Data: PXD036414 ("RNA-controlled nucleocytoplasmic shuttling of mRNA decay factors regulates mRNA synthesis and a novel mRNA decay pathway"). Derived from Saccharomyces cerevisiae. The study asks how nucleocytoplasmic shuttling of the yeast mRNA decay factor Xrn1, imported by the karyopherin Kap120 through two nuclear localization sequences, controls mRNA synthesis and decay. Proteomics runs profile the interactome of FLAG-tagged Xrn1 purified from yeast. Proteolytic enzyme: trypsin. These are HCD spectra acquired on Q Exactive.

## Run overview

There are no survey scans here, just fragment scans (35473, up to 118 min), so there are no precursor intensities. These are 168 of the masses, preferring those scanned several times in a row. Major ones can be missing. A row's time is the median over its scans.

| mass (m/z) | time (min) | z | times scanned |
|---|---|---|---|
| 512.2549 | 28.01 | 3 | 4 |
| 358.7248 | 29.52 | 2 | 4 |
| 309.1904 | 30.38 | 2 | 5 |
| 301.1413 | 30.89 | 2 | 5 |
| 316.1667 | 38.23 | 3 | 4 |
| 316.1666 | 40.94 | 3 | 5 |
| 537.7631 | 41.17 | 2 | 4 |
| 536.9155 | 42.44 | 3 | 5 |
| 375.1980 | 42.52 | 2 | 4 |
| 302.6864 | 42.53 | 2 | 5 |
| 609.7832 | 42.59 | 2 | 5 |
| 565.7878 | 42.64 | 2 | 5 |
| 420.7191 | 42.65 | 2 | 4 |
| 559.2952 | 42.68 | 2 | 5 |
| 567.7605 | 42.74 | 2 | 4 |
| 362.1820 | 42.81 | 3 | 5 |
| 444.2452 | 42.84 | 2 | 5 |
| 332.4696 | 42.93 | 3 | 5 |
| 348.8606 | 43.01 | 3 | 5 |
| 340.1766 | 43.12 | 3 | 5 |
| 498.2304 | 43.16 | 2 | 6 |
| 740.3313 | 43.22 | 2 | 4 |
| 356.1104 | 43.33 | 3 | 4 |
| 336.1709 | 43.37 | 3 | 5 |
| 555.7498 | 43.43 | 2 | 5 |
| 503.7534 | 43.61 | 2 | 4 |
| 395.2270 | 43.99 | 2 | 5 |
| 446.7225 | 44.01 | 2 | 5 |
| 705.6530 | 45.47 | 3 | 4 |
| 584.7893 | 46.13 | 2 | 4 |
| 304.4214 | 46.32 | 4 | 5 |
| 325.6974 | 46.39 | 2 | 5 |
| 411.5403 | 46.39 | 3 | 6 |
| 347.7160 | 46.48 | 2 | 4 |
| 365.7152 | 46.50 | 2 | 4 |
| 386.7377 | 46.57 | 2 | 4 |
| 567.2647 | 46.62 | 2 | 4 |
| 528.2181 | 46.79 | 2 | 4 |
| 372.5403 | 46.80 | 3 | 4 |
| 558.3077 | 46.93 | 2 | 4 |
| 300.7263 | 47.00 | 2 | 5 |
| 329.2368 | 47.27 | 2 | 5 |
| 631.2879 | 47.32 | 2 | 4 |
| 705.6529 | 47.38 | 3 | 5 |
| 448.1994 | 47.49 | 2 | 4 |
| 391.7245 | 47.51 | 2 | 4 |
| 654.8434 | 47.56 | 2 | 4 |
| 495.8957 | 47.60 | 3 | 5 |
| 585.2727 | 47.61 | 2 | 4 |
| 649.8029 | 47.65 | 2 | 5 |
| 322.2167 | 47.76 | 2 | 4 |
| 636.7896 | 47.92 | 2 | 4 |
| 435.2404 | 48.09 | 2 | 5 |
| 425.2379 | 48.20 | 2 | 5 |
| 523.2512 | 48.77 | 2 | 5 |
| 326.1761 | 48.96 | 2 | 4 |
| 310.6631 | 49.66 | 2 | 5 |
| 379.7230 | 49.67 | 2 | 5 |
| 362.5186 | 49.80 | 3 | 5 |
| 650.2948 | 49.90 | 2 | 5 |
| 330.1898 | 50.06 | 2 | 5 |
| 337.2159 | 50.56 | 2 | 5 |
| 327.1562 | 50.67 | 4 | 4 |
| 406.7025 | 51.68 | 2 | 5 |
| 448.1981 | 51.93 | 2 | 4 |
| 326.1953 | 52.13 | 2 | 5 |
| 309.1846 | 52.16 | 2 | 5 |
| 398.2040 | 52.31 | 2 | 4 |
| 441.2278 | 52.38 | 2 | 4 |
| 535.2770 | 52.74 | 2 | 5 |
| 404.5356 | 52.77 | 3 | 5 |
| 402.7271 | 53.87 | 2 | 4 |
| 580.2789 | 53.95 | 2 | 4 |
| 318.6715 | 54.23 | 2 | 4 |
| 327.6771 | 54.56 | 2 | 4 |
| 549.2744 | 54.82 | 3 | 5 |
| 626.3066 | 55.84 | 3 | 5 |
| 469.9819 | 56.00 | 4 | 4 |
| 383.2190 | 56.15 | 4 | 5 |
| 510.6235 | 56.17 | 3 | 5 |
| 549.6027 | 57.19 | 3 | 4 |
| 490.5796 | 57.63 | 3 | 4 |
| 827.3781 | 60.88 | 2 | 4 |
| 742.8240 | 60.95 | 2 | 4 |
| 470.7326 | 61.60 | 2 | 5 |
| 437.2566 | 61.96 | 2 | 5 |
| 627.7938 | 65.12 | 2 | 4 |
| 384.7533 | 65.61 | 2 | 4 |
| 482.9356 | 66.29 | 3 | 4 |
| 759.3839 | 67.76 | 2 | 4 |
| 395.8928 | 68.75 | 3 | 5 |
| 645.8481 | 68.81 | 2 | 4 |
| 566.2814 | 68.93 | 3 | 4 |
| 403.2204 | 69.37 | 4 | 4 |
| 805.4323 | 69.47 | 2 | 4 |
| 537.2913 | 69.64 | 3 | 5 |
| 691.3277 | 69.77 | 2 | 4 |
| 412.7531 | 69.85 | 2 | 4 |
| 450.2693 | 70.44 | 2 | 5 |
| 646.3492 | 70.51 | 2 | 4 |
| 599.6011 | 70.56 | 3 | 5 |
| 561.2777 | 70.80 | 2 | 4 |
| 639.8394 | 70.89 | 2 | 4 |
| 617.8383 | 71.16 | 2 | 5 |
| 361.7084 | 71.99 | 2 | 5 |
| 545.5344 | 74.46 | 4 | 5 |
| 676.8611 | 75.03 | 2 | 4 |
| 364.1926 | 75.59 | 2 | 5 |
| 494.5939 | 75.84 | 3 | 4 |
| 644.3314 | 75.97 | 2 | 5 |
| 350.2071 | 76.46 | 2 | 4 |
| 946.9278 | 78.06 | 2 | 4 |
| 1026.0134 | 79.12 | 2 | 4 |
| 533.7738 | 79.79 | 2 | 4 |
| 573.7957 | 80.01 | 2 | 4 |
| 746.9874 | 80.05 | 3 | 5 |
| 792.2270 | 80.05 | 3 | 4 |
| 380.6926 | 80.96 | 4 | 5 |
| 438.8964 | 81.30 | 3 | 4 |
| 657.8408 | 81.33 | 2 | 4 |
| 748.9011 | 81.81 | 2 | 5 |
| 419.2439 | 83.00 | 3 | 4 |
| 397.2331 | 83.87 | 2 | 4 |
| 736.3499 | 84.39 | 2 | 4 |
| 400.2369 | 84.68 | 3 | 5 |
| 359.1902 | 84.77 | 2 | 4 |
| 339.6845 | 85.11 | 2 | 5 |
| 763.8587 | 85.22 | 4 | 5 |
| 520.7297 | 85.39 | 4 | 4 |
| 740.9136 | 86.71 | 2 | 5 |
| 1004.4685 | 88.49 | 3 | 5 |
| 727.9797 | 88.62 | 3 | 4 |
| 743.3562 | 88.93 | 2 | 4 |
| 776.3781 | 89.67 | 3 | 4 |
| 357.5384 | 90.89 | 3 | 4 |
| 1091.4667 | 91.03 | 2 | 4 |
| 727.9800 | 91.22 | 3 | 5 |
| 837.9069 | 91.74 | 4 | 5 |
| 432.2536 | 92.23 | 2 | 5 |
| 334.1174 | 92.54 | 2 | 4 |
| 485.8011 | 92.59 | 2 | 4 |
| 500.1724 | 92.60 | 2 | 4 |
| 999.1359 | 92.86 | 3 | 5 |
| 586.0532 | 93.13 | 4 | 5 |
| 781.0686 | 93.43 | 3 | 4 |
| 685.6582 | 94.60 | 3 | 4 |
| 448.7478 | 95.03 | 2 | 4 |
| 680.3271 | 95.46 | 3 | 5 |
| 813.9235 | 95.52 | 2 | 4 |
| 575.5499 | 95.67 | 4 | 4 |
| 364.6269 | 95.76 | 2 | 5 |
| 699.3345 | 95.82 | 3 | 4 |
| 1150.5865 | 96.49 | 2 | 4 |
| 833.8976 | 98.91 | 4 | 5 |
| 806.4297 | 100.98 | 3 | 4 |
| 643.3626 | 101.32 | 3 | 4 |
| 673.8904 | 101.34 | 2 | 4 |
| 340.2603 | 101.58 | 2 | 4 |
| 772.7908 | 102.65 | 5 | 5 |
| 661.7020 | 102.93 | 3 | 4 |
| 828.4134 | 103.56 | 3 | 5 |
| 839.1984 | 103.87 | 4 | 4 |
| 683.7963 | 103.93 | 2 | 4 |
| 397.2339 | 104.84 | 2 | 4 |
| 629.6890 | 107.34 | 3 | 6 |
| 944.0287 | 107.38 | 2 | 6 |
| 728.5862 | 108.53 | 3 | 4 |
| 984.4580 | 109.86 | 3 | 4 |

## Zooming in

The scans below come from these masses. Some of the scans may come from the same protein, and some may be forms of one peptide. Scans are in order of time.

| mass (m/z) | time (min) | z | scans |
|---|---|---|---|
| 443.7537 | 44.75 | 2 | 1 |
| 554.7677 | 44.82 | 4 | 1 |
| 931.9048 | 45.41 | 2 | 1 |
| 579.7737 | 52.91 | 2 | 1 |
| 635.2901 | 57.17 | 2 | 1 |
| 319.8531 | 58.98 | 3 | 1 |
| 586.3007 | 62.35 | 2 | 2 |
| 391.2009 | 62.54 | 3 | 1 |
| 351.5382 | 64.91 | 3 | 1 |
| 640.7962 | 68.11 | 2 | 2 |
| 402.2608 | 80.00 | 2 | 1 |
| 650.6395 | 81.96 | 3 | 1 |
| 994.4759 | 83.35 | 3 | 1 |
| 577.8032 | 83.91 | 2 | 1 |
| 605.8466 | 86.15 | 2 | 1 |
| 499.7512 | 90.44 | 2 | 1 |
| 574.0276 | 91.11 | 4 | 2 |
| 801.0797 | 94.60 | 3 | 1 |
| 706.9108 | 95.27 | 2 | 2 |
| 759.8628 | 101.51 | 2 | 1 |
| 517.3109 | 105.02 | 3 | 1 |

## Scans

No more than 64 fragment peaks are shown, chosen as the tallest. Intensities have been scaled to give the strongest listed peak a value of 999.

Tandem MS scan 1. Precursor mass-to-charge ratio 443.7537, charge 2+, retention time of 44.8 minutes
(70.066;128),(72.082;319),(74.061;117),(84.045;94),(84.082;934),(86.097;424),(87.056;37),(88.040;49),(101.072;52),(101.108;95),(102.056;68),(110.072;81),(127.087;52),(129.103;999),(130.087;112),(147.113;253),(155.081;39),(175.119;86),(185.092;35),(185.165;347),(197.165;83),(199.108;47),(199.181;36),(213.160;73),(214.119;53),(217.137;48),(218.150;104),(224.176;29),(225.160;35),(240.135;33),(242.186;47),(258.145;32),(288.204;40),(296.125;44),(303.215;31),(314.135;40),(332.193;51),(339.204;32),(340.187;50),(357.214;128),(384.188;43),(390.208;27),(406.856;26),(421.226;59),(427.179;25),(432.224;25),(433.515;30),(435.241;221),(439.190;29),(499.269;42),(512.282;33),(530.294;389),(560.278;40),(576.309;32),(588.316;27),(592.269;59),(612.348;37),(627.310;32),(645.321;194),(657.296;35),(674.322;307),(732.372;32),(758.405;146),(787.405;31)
Ranked matches:
1. KLDPTGQK (prob. 0.99)
Assignments: imm P 70.066, imm T 74.061, imm Q-NH3 84.045, imm K-NH3 84.082, imm L/I 86.097, imm D 88.040, imm Q 101.072, a1+ 101.108, y1-H2O+ 129.103, y1-NH3+ 130.087, y1+ 147.113, b2-H2O+ 224.176, b2-NH3+ 225.160, b2+ 242.186, y2-NH3+ 258.145, int. DPT-H2O 296.125, int. DPT 314.135, y3+ 332.193, b3-H2O+ 339.204, b3-NH3+ 340.187, b3+ 357.214, int. PTGQ 384.188, parent-NH3++ 435.241, y5-H2O+ 512.282, y5+ 530.294, y6-H2O+ 627.310, y6+ 645.321, y7+ 758.405

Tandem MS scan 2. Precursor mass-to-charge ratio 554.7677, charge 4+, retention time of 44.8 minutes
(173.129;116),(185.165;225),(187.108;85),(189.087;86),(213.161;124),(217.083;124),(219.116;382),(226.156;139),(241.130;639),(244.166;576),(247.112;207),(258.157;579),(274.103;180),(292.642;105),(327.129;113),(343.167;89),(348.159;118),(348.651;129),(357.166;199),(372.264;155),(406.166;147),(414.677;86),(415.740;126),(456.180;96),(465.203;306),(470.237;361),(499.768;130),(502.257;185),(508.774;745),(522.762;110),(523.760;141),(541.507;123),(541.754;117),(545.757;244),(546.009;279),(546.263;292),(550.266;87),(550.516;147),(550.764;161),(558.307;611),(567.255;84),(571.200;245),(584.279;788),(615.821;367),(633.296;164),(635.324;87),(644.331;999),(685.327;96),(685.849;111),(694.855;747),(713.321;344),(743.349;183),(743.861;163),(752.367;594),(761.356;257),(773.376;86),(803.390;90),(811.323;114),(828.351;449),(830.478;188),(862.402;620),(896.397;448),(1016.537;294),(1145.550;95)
Ranked matches:
1. TRPDNEDTGDVGESENKKPK (prob. 0.99)
Assignments: int. DT-CO 189.087, int. DT 217.083, y2-H2O+ 226.156, b2-NH3+ 241.130, y2+ 244.166, b2+ 258.157, int. DTG 274.103, b5++ 292.642, int. PDN 327.129, b6-H2O++ 348.159, b6-NH3++ 348.651, b6++ 357.166, y3+ 372.264, b7-NH3++ 406.166, b7++ 414.677, y7++ 415.740, b8++ 465.203, b4+ 470.237, y9-H2O++ 499.768, y9++ 508.774, parent-H2O++++ 550.266, parent-NH3++++ 550.516, parent-NH3++++ isotope 550.764, y10++ 558.307, b5-NH3+ 567.255, int. PDNED 571.200, b5+ 584.279, y11++ 615.821, y12-H2O++ 635.324, y12++ 644.331, a6+ 685.327, y13-H2O++ 685.849, y13++ 694.855, b6+ 713.321, y14-NH3++ 743.861, y14++ 752.367, b7-NH3+ 811.323, b7+ 828.351, y7+ 830.478, y9+ 1016.537

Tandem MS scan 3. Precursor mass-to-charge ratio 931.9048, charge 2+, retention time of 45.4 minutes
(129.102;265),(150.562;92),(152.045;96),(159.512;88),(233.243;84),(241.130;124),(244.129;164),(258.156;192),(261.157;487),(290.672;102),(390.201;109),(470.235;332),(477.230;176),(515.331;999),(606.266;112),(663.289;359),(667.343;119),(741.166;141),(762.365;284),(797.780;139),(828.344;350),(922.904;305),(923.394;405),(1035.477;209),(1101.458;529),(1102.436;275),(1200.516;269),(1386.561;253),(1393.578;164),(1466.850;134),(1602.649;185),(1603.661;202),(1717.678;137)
Relative to scan 2, the neutral mass is about 353.25 Da lighter. Recurring here: that scan's b2+, b4+ and b7+. Moved by the same mass: that scan's y7+ to 477.230 (y4+ here), y9+ to 663.289 (y6+ here).
Ranked matches:
1. TRPDNEDTGDVGESENK (prob. 0.99)
Assignments: y1-H2O+ 129.102, b2-NH3+ 241.130, y2-NH3+ 244.129, b2+ 258.156, y2+ 261.157, y3+ 390.201, b4+ 470.235, y4+ 477.230, y5+ 606.266, y6+ 663.289, y7+ 762.365, b7+ 828.344, parent-H2O++ 922.904, parent-NH3++ 923.394, y10+ 1035.477, b10+ 1101.458, b11+ 1200.516, b13+ 1386.561, y13+ 1393.578, b15+ 1602.649, b15+ isotope 1603.661

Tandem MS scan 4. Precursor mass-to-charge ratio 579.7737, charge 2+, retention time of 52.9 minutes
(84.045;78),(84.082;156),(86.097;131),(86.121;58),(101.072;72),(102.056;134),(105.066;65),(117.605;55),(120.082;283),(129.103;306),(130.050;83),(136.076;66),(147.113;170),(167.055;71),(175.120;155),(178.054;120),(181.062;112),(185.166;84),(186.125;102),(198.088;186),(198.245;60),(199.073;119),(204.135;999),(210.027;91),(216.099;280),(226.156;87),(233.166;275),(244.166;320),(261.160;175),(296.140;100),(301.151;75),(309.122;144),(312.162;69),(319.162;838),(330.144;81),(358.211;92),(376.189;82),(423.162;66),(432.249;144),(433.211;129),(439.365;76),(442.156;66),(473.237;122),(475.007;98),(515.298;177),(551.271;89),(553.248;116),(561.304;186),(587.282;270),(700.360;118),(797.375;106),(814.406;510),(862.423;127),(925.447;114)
Ranked matches:
1. [+42.0106]-SSQNLNDNPK (prob. 0.99)
Assignments: imm Q-NH3 84.045, imm K-NH3 84.082, imm L/I 86.097, imm Q 101.072, a1+ 102.056, y1-H2O+ 129.103, b1+ 130.050, y1+ 147.113, b2-H2O+ 199.073, y2-H2O+ 226.156, y2+ 244.166, int. SQN 330.144, y3+ 358.211, b4-NH3+ 442.156, y4+ 473.237, y5+ 587.282, y6+ 700.360, y7-NH3+ 797.375, y7+ 814.406, y8-NH3+ 925.447

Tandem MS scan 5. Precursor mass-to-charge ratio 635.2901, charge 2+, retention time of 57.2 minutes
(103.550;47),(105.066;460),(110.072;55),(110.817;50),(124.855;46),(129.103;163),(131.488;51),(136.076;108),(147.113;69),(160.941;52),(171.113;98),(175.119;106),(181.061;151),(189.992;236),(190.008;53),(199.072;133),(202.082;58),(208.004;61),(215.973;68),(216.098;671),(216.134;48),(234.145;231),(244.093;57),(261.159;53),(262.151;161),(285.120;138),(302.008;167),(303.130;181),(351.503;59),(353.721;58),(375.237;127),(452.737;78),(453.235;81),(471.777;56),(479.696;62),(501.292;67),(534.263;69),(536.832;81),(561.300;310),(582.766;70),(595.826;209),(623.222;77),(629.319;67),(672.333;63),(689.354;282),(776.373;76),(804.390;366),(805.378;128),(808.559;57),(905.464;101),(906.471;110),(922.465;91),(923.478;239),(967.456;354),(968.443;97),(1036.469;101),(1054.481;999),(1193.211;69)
Ranked matches:
1. SQSYDQGEISR (prob. 0.99)
Assignments: imm Y 136.076, y1+ 175.119, b2-NH3+ 199.072, b2+ 216.098, int. DQ 244.093, y2+ 262.151, b3-H2O+ 285.120, b3+ 303.130, y3+ 375.237, y5+ 561.300, y10-H2O++ 582.766, y6-NH3+ 672.333, y6+ 689.354, y7+ 804.390, y8+ 967.456, y9-H2O+ 1036.469, y9+ 1054.481

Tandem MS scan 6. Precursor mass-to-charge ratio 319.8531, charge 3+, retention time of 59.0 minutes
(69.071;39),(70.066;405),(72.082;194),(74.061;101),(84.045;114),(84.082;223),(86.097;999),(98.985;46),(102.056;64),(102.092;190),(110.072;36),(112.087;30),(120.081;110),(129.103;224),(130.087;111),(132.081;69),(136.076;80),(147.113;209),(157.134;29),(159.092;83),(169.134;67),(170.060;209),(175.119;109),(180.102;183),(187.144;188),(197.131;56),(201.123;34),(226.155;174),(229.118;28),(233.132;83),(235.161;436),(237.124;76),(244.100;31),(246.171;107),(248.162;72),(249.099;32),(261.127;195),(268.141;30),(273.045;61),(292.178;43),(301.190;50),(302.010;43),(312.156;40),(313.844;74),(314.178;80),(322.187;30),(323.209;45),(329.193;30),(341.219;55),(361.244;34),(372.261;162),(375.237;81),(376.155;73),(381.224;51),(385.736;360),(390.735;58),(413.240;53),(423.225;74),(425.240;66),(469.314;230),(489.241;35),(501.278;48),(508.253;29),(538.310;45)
Ranked matches:
1. IM[+15.9949]IDPPKK (prob. 0.95)
Assignments: imm P 70.066, y1++ 74.061, imm K-NH3 84.082, imm L/I 86.097, y1-H2O+ 129.103, y1-NH3+ 130.087, y1+ 147.113, b2-CH4SO+ 197.131, int. ID-CO 201.123, int. PK 226.155, int. ID 229.118, a2+ 233.132, y4++ 235.161, b2+ 261.127, parent-NH3+++ 314.178, int. PPK 323.209, y3+ 372.261, int. M[+15.9949]ID 376.155, int. IDPP 423.225, b4-CH4SO+ 425.240, y4+ 469.314, b4+ 489.241

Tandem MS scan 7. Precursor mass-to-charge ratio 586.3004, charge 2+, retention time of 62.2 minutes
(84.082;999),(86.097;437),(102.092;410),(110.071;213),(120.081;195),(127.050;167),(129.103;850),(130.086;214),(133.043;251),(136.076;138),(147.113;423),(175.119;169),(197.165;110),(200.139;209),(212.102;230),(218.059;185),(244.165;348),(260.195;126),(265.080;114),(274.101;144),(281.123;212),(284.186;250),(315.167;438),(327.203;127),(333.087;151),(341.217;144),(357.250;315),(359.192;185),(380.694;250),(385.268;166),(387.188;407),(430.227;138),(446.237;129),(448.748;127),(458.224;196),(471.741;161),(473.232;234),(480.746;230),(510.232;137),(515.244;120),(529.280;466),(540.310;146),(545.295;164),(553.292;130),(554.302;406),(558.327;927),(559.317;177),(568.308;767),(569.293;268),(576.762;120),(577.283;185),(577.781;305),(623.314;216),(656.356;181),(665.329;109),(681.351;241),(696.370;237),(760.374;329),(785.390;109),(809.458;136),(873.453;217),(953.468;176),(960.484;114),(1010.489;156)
Ranked matches:
1. NPSLHLSM[+15.9949]TR (prob. 0.99)
Assignments: imm L/I 86.097, imm H 110.071, y1+ 175.119, b2+ 212.102, b3-H2O+ 281.123, y6++ 380.694, y4-CH4SO+ 446.237, y8-CH4SO++ 448.748, y8-H2O++ 471.741, y8++ 480.746, y4+ 510.232, y9++ 529.280, y5-CH4SO+ 559.317, parent-H2O++ 577.283, parent-NH3++ 577.781, y5+ 623.314, y6+ 760.374, y7-CH4SO+ 809.458, y7+ 873.453, y8+ 960.484

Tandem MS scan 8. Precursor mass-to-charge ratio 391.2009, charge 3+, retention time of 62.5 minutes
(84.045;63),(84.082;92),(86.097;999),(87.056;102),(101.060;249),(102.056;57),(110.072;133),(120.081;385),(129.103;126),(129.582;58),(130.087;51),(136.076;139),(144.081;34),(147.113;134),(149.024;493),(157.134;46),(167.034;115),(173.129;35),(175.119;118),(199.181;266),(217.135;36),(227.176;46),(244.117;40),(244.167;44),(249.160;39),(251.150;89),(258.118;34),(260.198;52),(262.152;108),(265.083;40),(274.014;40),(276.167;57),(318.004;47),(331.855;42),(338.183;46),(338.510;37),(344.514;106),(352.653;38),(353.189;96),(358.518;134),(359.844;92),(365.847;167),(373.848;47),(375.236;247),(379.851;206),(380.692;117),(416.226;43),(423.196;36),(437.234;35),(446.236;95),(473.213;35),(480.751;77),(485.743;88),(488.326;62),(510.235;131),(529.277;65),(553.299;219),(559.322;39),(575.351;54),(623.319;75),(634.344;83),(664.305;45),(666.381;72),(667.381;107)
The same neutral mass as scan 7, at another charge and at about the same time. Recurring here: that scan's y1+, y4+, y5+, y6++, y8++ and y9++.
Ranked matches:
1. NPSLHLSM[+15.9949]TR (prob. 0.99)
Assignments: imm L/I 86.097, a1+ 87.056, imm H 110.072, y2-H2O++ 129.582, y1+ 175.119, y2+ 276.167, int. SLH 338.183, y9+++ 353.189, y6++ 380.692, y7++ 437.234, y4-CH4SO+ 446.236, y8++ 480.751, y4+ 510.235, y9++ 529.277, y5-CH4SO+ 559.322, y5+ 623.319

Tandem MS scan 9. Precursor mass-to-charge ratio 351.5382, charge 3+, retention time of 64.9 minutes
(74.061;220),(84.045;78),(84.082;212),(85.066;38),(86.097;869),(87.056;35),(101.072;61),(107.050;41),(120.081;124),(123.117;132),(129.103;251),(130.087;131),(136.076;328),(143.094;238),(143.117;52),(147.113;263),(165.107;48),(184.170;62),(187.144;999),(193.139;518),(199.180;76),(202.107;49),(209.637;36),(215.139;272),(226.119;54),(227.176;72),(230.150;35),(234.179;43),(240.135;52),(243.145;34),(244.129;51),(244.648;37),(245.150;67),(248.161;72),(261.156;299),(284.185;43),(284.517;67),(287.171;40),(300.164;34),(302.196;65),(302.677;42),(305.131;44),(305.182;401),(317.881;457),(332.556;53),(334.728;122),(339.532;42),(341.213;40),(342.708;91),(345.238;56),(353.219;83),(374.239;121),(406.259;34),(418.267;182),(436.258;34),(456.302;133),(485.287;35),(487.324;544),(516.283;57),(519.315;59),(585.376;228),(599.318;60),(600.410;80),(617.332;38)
Ranked matches:
1. EKLYTLGTK (prob. 0.99)
Assignments: y1++ 74.061, imm E-H2O 84.045, imm K-NH3 84.082, imm L/I 86.097, y1-H2O+ 129.103, y1-NH3+ 130.087, imm Y 136.076, y1+ 147.113, y4++ 209.637, a2+ 230.150, b2-H2O+ 240.135, y2+ 248.161, y3-H2O+ 287.171, y3+ 305.182, b3-H2O+ 353.219, y4+ 418.267, b4-H2O+ 516.283, y5+ 519.315, b5-H2O+ 617.332

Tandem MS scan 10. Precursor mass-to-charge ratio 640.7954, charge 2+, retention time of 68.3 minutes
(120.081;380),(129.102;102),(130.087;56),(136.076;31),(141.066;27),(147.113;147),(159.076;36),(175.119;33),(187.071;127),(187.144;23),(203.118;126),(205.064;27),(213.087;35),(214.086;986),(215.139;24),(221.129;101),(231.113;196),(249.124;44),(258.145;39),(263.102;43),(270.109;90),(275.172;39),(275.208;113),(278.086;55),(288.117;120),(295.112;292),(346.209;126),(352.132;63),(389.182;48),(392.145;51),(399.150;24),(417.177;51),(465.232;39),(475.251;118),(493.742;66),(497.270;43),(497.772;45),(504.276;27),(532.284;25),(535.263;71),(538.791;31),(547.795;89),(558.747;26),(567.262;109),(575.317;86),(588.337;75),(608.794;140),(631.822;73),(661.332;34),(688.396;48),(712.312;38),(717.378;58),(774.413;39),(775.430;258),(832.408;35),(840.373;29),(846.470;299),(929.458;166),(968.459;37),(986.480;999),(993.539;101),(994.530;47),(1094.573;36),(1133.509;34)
Ranked matches:
1. FM[+15.9949]GPDEIEAQK (prob. 0.99)
Assignments: imm F 120.081, y1-H2O+ 129.102, y1-NH3+ 130.087, y1+ 147.113, int. M[+15.9949]G 205.064, int. PD 213.087, b2-CH4SO+ 231.113, y2-NH3+ 258.145, int. GPD 270.109, y2+ 275.172, b2+ 295.112, y3+ 346.209, b3+ 352.132, int. GPDE 399.150, y8++ 465.232, y4+ 475.251, y9++ 493.742, y10-CH4SO++ 535.263, y10-NH3++ 558.747, y10++ 567.262, y5+ 588.337, parent-CH4SO++ 608.794, y6+ 717.378, y7+ 832.408, y8+ 929.458, y9+ 986.480, y10+ 1133.509
Another precursor seems to contribute: GETFASLANDKK (2+, m/z 640.83): b2+ 187.071, y2+ 275.208, b3+ 288.117, y4+ 504.276, y5+ 575.317, y6+ 688.396, y7+ 775.430, y8+ 846.470, y9+ 993.539

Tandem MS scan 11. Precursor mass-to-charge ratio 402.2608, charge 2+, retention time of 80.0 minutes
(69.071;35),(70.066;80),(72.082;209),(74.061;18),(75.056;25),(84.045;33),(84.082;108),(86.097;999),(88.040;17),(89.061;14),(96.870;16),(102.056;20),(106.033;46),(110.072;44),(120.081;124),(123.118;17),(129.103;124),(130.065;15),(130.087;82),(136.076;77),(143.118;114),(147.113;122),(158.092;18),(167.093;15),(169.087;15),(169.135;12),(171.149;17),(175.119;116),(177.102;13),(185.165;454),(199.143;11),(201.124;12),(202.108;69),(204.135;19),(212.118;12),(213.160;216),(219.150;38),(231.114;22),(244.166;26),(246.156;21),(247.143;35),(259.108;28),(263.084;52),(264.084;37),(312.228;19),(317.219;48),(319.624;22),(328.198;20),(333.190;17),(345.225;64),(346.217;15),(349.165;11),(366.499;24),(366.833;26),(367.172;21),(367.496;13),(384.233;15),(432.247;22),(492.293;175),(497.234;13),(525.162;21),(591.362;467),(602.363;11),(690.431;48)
Ranked matches:
1. IVVFVAR (prob. 0.99)
Assignments: imm V 72.082, imm L/I 86.097, imm F 120.081, y1-NH3+ 158.092, int. VV-CO 171.149, y1+ 175.119, a2+ 185.165, int. VV 199.143, b2+ 213.160, int. VF-CO 219.150, y2+ 246.156, int. VF 247.143, b3+ 312.228, y3-NH3+ 328.198, y3+ 345.225, y4+ 492.293, y5+ 591.362, y6+ 690.431

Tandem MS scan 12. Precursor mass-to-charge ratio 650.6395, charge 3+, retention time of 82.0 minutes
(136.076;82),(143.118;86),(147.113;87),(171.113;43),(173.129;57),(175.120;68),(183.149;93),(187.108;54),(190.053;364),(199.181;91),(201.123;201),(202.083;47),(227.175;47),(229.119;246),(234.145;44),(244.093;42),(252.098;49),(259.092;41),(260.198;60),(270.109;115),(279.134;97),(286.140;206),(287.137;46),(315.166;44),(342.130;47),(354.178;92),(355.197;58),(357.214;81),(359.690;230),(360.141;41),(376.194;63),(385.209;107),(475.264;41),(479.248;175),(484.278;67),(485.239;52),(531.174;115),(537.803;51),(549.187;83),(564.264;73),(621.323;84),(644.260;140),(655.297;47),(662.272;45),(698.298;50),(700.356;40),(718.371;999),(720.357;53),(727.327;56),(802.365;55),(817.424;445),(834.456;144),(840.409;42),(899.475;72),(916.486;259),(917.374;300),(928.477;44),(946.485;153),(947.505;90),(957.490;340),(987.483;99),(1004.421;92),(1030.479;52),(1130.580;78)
Ranked matches:
1. [+42.0106]-M[+15.9949]EETIENVEVPSSNVSK (prob. 0.99)
Assignments: y1+ 147.113, b1+ 190.053, y2+ 234.145, int. EET-H2O 342.130, y7++ 359.690, int. EET 360.141, int. PSSNV 485.239, b4-H2O+ 531.174, b4+ 549.187, y6+ 621.323, b5-H2O+ 644.260, b5+ 662.272, y7+ 718.371, y9-H2O+ 928.477, y9+ 946.485, b8+ 1004.421

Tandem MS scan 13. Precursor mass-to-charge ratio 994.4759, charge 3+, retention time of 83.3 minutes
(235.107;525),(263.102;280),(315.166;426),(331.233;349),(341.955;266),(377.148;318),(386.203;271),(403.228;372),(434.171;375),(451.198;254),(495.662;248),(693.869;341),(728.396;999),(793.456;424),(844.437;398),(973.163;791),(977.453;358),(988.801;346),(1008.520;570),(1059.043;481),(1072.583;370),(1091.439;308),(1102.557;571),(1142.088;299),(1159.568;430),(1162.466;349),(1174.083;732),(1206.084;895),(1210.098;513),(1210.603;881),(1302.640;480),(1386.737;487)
Ranked matches:
1. DFNGQTNSTSEISNVSNLESKPLDANAK selected as M+1 (prob. 0.85)
Assignments: a2+ 235.107, b2+ 263.102, y3-NH3+ 315.166, b3+ 377.148, y4-NH3+ 386.203, y4+ 403.228, b4+ 434.171, y13++ 693.869, y7+ 728.396, y19++ 1008.520, y20++ 1059.043, y10+ 1072.583, y21++ 1102.557, y22++ 1159.568, y23++ 1210.098, y23++ isotope 1210.603, y25++ 1302.640, y13+ 1386.737

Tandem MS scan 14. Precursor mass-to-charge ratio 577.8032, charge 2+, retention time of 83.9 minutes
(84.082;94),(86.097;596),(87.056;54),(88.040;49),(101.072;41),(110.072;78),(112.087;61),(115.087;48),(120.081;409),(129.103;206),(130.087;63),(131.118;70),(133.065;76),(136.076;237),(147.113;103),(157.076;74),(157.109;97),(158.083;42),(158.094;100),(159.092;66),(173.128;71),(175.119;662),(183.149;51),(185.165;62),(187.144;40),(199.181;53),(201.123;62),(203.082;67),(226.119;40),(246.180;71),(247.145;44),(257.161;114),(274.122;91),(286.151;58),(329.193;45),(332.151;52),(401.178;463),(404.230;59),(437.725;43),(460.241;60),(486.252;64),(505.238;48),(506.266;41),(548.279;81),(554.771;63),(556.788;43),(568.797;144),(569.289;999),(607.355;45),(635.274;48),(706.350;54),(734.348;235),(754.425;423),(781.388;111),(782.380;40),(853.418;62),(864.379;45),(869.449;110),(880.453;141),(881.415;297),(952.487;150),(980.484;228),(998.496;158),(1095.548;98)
Ranked matches:
1. REDFSVFVR (prob. 0.99)
Assignments: imm D 88.040, imm R-NH3 112.087, imm F 120.081, y1-H2O+ 157.109, y1-NH3+ 158.094, y1+ 175.119, int. VF 247.145, y2-NH3+ 257.161, b2+ 286.151, b3+ 401.178, y3-NH3+ 404.230, parent-H2O++ 568.797, parent-NH3++ 569.289, y5+ 607.355, b5+ 635.274, a6+ 706.350, b6+ 734.348, y6+ 754.425, a7+ 853.418, y7+ 869.449, b7+ 881.415, a8+ 952.487, b8+ 980.484, y8+ 998.496

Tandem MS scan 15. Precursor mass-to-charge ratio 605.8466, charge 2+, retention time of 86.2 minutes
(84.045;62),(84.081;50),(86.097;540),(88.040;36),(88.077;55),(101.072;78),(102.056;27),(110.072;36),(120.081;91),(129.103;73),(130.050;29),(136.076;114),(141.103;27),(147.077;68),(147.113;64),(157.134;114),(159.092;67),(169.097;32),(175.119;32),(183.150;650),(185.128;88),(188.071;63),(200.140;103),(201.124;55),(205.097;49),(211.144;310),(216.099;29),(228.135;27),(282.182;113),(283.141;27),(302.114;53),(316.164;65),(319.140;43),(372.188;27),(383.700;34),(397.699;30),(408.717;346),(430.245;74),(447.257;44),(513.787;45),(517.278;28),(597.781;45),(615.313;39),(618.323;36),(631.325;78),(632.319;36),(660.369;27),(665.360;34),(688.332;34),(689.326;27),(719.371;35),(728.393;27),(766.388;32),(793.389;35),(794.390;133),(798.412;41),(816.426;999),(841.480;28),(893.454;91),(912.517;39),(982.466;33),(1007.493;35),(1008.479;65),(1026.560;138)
Ranked matches:
1. LAPIPTTSPWK (prob. 0.99)
Assignments: imm K-NH3 84.081, imm L/I 86.097, y1-H2O+ 129.103, int. AP-CO 141.103, y1+ 147.113, a2+ 157.134, imm W 159.092, int. AP 169.097, int. PI-CO 183.150, b2+ 185.128, int. PI 211.144, b3+ 282.182, y2-NH3+ 316.164, y7++ 408.717, y3+ 430.245, y9++ 513.787, y4+ 517.278, y5+ 618.323, y6+ 719.371, y7-H2O+ 798.412, y7+ 816.426, y9+ 1026.560

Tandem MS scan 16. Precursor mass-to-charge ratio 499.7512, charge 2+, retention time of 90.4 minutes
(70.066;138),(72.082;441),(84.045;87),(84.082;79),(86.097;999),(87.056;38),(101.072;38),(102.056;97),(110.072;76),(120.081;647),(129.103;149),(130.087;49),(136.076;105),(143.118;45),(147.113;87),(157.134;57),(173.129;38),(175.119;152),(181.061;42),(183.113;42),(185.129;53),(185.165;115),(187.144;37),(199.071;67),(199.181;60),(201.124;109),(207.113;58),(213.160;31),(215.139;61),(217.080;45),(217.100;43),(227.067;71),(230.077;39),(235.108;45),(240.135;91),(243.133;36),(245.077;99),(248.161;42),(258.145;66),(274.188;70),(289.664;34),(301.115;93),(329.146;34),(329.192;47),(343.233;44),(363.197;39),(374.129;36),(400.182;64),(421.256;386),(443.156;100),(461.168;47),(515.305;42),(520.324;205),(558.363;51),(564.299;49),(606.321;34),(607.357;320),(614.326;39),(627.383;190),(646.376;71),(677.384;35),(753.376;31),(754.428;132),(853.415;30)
Against scan 14, this peptide measures about 156.10 Da lighter. Recurring here: scan 14's y1+, y5+ and y6+. Shifted by that mass: scan 14's b3+ to 245.077 (b2+ here).
Ranked matches:
1. EDFSVFVR (prob. 0.99)
Assignments: imm V 72.082, imm E-H2O 84.045, a1+ 102.056, imm F 120.081, y1+ 175.119, int. FS-CO 207.113, a2+ 217.080, int. FS-H2O 217.100, b2-H2O+ 227.067, int. FS 235.108, b2+ 245.077, y2+ 274.188, y3+ 421.256, b4-H2O+ 461.168, y4+ 520.324, y5+ 607.357, y6+ 754.428

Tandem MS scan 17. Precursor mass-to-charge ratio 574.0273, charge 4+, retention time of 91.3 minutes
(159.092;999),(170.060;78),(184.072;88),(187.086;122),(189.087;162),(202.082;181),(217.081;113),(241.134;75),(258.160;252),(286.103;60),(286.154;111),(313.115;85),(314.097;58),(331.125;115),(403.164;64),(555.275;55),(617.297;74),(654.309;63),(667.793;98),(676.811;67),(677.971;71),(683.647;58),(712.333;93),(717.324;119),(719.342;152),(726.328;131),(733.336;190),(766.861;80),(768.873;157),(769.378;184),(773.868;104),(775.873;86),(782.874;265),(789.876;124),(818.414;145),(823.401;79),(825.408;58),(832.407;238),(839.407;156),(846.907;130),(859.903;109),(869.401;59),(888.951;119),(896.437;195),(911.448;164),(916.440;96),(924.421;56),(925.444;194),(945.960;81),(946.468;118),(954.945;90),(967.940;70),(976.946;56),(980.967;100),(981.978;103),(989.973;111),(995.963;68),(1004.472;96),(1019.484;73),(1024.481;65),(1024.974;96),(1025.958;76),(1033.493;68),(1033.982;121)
Ranked matches: no reliable match

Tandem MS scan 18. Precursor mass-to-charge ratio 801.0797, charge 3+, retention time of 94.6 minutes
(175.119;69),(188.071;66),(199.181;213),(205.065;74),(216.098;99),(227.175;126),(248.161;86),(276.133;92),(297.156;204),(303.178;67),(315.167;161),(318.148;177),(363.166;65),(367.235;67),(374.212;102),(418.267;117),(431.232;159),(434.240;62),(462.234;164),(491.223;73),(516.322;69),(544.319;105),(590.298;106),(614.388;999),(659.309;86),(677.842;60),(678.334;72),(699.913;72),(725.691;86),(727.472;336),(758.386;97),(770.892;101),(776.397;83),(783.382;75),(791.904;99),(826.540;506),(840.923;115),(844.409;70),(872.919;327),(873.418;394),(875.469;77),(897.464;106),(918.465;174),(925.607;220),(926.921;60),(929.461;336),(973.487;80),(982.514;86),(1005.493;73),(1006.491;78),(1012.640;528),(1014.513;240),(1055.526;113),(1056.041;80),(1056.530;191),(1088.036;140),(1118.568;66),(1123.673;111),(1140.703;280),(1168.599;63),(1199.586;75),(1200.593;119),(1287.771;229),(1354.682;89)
Ranked matches:
1. IIM[+15.9949]GLLGM[+15.9949]SVGELHGSLTQEQR (prob. 0.99)
Assignments: y1+ 175.119, a2+ 199.181, b2+ 227.175, y2+ 303.178, int. IM[+15.9949]G 318.148, b4-CH4SO+ 367.235, b3+ 374.212, b4+ 431.232, a5+ 516.322, b5+ 544.319, y12++ 677.842, y20+++ 725.691, b15++ 770.892, y16-CH4SO++ 840.923, y15++ 844.409, y16++ 872.919, y16++ isotope 873.418, y17-CH4SO++ 897.464, y8+ 918.465, y17++ 929.461, y19-CH4SO++ 982.514, y19++ 1014.513, y9+ 1055.526, y20++ 1088.036, y10+ 1168.599, y12+ 1354.682

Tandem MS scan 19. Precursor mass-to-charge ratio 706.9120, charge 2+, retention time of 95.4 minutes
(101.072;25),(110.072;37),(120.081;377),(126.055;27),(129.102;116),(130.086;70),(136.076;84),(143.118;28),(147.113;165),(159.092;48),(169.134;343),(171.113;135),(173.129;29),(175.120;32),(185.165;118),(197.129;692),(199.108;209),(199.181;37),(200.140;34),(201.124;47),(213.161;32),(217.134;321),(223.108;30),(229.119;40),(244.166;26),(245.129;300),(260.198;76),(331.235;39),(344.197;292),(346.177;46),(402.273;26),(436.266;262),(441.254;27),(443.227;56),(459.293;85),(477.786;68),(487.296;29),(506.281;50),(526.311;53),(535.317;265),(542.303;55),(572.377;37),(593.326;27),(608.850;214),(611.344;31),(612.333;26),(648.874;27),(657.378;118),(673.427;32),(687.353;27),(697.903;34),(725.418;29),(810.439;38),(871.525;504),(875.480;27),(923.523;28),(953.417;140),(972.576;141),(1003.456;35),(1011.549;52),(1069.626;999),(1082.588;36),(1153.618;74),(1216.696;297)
Ranked matches:
1. VPFPTPTTIGAAIK (prob. 0.99)
Assignments: imm F 120.081, y1-H2O+ 129.102, y1-NH3+ 130.086, int. IG-CO 143.118, y1+ 147.113, a2+ 169.134, int. IG 171.113, b2+ 197.129, int. PT 199.108, int. PF-CO 217.134, int. PF 245.129, y2+ 260.198, y3+ 331.235, b3+ 344.197, int. FPT 346.177, y4+ 402.273, y9++ 436.266, b4+ 441.254, int. PFPT 443.227, y5+ 459.293, y10-H2O++ 477.786, y11-H2O++ 526.311, y11++ 535.317, b5+ 542.303, y6+ 572.377, y12++ 608.850, int. PTPTTI 611.344, y13++ 657.378, y7+ 673.427, parent-H2O++ 697.903, y9+ 871.525, y10+ 972.576, b10+ 1011.549, y11+ 1069.626, b11+ 1082.588, b12+ 1153.618, y12+ 1216.696

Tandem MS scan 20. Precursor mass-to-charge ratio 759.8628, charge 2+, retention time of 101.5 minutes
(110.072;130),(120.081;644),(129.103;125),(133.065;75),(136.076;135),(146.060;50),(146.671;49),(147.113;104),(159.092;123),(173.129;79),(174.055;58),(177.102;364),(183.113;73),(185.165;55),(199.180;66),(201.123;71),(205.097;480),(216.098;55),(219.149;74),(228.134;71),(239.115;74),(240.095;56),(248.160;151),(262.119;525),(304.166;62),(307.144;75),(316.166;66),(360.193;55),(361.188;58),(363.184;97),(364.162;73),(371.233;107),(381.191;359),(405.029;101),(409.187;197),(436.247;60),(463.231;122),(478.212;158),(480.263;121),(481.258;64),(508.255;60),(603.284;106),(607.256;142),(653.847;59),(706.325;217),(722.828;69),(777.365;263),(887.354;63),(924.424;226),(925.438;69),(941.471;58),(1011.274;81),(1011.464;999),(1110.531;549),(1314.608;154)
Ranked matches:
1. GFGFVSFAVEDDTK (prob. 0.99)
Assignments: imm F 120.081, y1-H2O+ 129.103, y1+ 147.113, a2+ 177.102, b2+ 205.097, y2+ 248.160, b3+ 262.119, int. GFV 304.166, y3+ 363.184, a4+ 381.191, b4+ 409.187, y4+ 478.212, a5+ 480.263, b5+ 508.255, y5+ 607.256, y6+ 706.325, y7+ 777.365, y8+ 924.424, y9+ 1011.464, y10+ 1110.531

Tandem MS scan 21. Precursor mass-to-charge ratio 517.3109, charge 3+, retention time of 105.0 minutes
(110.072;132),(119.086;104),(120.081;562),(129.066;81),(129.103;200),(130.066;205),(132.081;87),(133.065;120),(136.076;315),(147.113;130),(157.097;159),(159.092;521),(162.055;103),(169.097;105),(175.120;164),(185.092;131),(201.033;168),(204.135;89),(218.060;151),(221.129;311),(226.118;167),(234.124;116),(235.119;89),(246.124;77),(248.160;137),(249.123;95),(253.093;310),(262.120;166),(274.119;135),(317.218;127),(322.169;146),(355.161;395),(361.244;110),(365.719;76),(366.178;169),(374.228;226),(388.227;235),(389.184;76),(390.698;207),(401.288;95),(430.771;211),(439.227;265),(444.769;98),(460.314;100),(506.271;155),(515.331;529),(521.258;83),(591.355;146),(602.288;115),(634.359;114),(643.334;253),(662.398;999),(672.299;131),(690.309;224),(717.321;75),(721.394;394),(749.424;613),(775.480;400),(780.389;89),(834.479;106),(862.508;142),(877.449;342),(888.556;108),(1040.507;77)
Ranked matches:
1. DHLKPALLFNLIR (prob. 0.99)
Assignments: imm H 110.072, imm F 120.081, y1+ 175.120, b2+ 253.093, b3+ 366.178, b7++ 388.227, y3+ 401.288, b8++ 444.769, y4+ 515.331, y5+ 662.398, y6+ 775.480, y7+ 888.556

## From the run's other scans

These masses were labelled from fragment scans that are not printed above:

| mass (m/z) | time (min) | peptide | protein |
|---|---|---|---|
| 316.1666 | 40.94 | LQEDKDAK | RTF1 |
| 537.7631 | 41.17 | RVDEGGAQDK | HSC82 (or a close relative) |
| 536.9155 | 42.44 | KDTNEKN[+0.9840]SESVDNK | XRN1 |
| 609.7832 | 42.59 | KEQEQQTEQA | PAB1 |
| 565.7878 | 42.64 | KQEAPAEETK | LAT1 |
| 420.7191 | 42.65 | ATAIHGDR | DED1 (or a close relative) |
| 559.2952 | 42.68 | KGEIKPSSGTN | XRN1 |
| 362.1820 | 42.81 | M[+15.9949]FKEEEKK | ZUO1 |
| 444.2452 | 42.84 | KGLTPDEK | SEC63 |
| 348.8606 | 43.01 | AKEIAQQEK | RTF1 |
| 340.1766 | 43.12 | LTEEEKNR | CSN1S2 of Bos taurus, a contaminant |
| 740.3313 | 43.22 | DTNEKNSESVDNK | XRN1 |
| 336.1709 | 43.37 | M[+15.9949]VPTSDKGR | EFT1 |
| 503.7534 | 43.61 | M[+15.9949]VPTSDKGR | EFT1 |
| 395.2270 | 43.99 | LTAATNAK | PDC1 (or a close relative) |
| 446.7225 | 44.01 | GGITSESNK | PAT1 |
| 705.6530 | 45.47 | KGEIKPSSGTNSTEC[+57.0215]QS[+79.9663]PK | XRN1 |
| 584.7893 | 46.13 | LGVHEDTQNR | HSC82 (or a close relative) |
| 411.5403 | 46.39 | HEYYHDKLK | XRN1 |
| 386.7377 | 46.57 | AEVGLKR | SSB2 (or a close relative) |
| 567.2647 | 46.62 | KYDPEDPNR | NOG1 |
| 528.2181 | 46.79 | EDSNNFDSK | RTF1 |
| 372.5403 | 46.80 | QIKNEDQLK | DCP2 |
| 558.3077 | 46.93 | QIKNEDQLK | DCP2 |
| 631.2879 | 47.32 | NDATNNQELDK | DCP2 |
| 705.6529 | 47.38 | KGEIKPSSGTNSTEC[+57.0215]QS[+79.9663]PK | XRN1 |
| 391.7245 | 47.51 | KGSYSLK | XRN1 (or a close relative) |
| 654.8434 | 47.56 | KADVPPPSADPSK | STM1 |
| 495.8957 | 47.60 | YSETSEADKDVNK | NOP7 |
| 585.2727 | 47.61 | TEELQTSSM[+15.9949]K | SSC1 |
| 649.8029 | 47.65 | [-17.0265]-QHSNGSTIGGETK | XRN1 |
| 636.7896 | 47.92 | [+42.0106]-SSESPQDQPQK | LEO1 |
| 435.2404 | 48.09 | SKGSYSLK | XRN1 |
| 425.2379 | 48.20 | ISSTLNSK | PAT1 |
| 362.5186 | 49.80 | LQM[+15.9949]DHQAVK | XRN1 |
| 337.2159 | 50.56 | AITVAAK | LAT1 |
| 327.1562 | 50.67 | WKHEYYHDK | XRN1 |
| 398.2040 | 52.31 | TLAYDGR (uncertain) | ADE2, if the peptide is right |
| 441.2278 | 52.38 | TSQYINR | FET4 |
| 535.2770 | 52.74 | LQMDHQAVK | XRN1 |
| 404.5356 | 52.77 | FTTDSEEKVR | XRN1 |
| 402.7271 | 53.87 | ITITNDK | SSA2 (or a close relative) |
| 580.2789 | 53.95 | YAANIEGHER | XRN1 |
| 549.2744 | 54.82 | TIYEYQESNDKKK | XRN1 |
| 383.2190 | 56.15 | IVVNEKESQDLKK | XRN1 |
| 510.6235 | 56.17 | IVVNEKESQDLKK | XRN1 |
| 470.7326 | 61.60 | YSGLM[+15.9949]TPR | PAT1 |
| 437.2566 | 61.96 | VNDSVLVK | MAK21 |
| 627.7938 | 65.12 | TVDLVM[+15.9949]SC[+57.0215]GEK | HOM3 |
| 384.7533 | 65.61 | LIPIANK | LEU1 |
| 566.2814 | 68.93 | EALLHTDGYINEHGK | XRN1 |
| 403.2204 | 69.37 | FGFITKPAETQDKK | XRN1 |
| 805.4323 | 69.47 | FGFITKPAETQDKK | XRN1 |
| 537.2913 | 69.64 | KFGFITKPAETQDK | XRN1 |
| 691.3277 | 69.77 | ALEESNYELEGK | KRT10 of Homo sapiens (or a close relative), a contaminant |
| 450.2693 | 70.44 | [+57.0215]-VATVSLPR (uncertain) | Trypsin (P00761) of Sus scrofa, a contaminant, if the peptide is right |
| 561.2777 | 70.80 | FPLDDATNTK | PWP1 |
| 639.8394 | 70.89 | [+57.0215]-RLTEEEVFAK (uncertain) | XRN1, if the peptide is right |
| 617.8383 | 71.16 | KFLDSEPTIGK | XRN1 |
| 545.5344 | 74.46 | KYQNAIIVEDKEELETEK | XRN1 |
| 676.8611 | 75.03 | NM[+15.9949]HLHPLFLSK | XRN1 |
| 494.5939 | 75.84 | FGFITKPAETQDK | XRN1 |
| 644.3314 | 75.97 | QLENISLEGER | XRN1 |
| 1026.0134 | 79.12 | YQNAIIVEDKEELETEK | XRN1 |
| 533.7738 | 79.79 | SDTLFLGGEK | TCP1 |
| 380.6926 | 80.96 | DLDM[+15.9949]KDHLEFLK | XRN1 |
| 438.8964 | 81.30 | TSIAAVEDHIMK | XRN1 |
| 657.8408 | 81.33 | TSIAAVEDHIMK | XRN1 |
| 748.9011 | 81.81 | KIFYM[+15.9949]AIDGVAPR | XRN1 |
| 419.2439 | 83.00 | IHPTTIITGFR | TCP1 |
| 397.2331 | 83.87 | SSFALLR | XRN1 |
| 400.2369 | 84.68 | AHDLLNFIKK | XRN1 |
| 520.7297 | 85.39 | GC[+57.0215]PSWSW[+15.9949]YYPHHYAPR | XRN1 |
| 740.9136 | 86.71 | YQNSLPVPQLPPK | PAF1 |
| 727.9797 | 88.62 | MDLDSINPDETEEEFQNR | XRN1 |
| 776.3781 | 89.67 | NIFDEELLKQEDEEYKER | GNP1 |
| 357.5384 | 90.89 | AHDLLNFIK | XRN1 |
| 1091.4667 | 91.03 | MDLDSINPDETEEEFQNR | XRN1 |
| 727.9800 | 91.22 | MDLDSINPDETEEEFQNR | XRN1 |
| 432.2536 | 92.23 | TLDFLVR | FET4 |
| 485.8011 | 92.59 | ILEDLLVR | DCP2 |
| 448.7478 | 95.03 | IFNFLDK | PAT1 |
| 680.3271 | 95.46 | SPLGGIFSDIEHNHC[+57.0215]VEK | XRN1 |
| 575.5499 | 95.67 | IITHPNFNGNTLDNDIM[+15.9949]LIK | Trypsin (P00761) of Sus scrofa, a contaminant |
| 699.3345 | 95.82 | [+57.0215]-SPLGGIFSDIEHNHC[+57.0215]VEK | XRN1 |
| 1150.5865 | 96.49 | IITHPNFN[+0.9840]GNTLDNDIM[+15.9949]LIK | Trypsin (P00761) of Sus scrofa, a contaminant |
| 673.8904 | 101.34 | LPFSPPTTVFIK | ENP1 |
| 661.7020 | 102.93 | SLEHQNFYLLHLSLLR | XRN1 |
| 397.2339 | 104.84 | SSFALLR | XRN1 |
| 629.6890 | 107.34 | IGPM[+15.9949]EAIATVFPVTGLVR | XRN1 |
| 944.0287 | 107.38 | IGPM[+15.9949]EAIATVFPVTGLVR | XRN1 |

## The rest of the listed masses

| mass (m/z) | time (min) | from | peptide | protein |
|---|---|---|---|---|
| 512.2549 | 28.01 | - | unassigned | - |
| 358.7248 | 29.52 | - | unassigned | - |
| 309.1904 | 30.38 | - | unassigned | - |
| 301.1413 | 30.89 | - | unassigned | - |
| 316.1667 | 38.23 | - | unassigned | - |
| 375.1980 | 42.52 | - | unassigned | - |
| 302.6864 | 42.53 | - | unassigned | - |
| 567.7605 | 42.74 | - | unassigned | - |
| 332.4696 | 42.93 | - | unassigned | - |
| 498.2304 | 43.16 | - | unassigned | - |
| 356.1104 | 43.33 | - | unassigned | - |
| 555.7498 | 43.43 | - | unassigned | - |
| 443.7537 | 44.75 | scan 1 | KLDPTGQK | DRS1 |
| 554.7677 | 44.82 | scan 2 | TRPDNEDTGDVGESENKKPK | NOP4 |
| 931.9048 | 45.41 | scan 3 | TRPDNEDTGDVGESENK | NOP4 |
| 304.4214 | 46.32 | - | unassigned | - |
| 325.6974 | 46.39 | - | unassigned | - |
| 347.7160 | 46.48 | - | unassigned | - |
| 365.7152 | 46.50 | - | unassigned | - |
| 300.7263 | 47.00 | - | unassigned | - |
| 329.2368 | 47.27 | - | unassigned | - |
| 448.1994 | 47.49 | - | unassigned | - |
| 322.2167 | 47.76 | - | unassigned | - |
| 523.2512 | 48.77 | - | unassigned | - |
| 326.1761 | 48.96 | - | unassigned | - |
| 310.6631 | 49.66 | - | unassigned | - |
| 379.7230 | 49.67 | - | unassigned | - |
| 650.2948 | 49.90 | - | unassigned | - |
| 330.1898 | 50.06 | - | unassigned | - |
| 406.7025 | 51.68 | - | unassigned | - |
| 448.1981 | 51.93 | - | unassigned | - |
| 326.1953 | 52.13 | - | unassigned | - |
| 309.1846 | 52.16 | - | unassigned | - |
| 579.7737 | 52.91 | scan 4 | [+42.0106]-SSQNLNDNPK | SLF1 |
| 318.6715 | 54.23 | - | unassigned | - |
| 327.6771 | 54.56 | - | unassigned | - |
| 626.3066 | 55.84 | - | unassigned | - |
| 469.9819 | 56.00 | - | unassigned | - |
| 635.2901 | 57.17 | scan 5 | SQSYDQGEISR | SLF1 |
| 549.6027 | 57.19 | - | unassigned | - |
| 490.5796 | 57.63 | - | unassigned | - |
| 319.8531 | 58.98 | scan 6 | IM[+15.9949]IDPPKK | DRS1 |
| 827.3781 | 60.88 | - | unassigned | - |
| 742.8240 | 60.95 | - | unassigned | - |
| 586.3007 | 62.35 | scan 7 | NPSLHLSM[+15.9949]TR | NOP4 |
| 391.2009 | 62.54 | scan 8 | NPSLHLSM[+15.9949]TR | NOP4 |
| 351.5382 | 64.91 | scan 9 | EKLYTLGTK | SSZ1 |
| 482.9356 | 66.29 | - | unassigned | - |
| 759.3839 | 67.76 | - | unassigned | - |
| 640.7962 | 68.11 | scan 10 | FM[+15.9949]GPDEIEAQK | NOP4 |
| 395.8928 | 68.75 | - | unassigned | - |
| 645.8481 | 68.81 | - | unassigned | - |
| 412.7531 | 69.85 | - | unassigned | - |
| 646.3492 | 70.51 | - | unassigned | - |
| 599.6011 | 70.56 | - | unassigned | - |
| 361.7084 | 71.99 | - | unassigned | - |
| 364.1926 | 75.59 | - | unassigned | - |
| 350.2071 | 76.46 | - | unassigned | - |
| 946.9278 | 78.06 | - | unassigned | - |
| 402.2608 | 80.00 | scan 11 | IVVFVAR | DRS1 |
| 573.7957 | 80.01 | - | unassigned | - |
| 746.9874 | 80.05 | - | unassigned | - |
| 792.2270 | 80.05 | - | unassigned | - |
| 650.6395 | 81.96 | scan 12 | [+42.0106]-M[+15.9949]EETIENVEVPSSNVSK | NOP4 |
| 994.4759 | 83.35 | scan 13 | DFNGQTNSTSEISNVSNLESKPLDANAK selected as M+1 | SLF1 |
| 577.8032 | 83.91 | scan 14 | REDFSVFVR | NOP4 |
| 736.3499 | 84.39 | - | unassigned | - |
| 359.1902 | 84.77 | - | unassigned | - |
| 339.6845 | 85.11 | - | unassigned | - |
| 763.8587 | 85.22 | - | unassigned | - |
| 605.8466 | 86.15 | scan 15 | LAPIPTTSPWK | SLF1 |
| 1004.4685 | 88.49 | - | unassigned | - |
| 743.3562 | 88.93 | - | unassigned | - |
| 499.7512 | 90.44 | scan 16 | EDFSVFVR | NOP4 |
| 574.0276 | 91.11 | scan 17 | unassigned | - |
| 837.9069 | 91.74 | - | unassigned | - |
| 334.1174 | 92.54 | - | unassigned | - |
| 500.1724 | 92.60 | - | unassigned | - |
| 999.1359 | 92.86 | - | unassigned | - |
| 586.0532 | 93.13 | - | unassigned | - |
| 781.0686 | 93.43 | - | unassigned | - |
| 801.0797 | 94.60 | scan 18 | IIM[+15.9949]GLLGM[+15.9949]SVGELHGSLTQEQR | DRS1 |
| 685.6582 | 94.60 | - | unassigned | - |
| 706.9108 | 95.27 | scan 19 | VPFPTPTTIGAAIK | NCP1 |
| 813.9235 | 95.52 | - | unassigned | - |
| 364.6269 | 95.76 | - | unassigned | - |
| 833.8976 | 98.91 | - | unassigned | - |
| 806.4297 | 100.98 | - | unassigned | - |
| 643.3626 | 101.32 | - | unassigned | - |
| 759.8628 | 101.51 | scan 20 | GFGFVSFAVEDDTK | NOP4 |
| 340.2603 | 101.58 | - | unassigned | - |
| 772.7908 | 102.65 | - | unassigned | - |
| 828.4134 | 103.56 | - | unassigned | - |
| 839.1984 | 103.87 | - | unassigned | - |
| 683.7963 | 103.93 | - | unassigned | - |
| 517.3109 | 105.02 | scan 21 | DHLKPALLFNLIR | DRS1 |
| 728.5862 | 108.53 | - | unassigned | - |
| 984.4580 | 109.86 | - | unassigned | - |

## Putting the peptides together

- Scans 1, 6, 11, 18 and 21: 5 peptides of ATP-dependent RNA helicase DRS1 (DRS1, P32892). These scans cover residues 437-444, 460-480, 482-488 and 497-518 of its 752 residues.
- Scans 2, 3, 7, 8, 10, 12, 14, 16 and 20: 8 peptides of Nucleolar protein 4 (NOP4, P37838). These scans cover residues 1-17, 67-80, 287-295, 454-463, 516-526 and 632-651 of its 685 residues.
- Scans 4, 5, 13 and 15: 4 peptides of Protein SLF1 (SLF1, Q12034). These scans cover residues 2-11, 29-39, 125-152 and 427-437 of its 447 residues.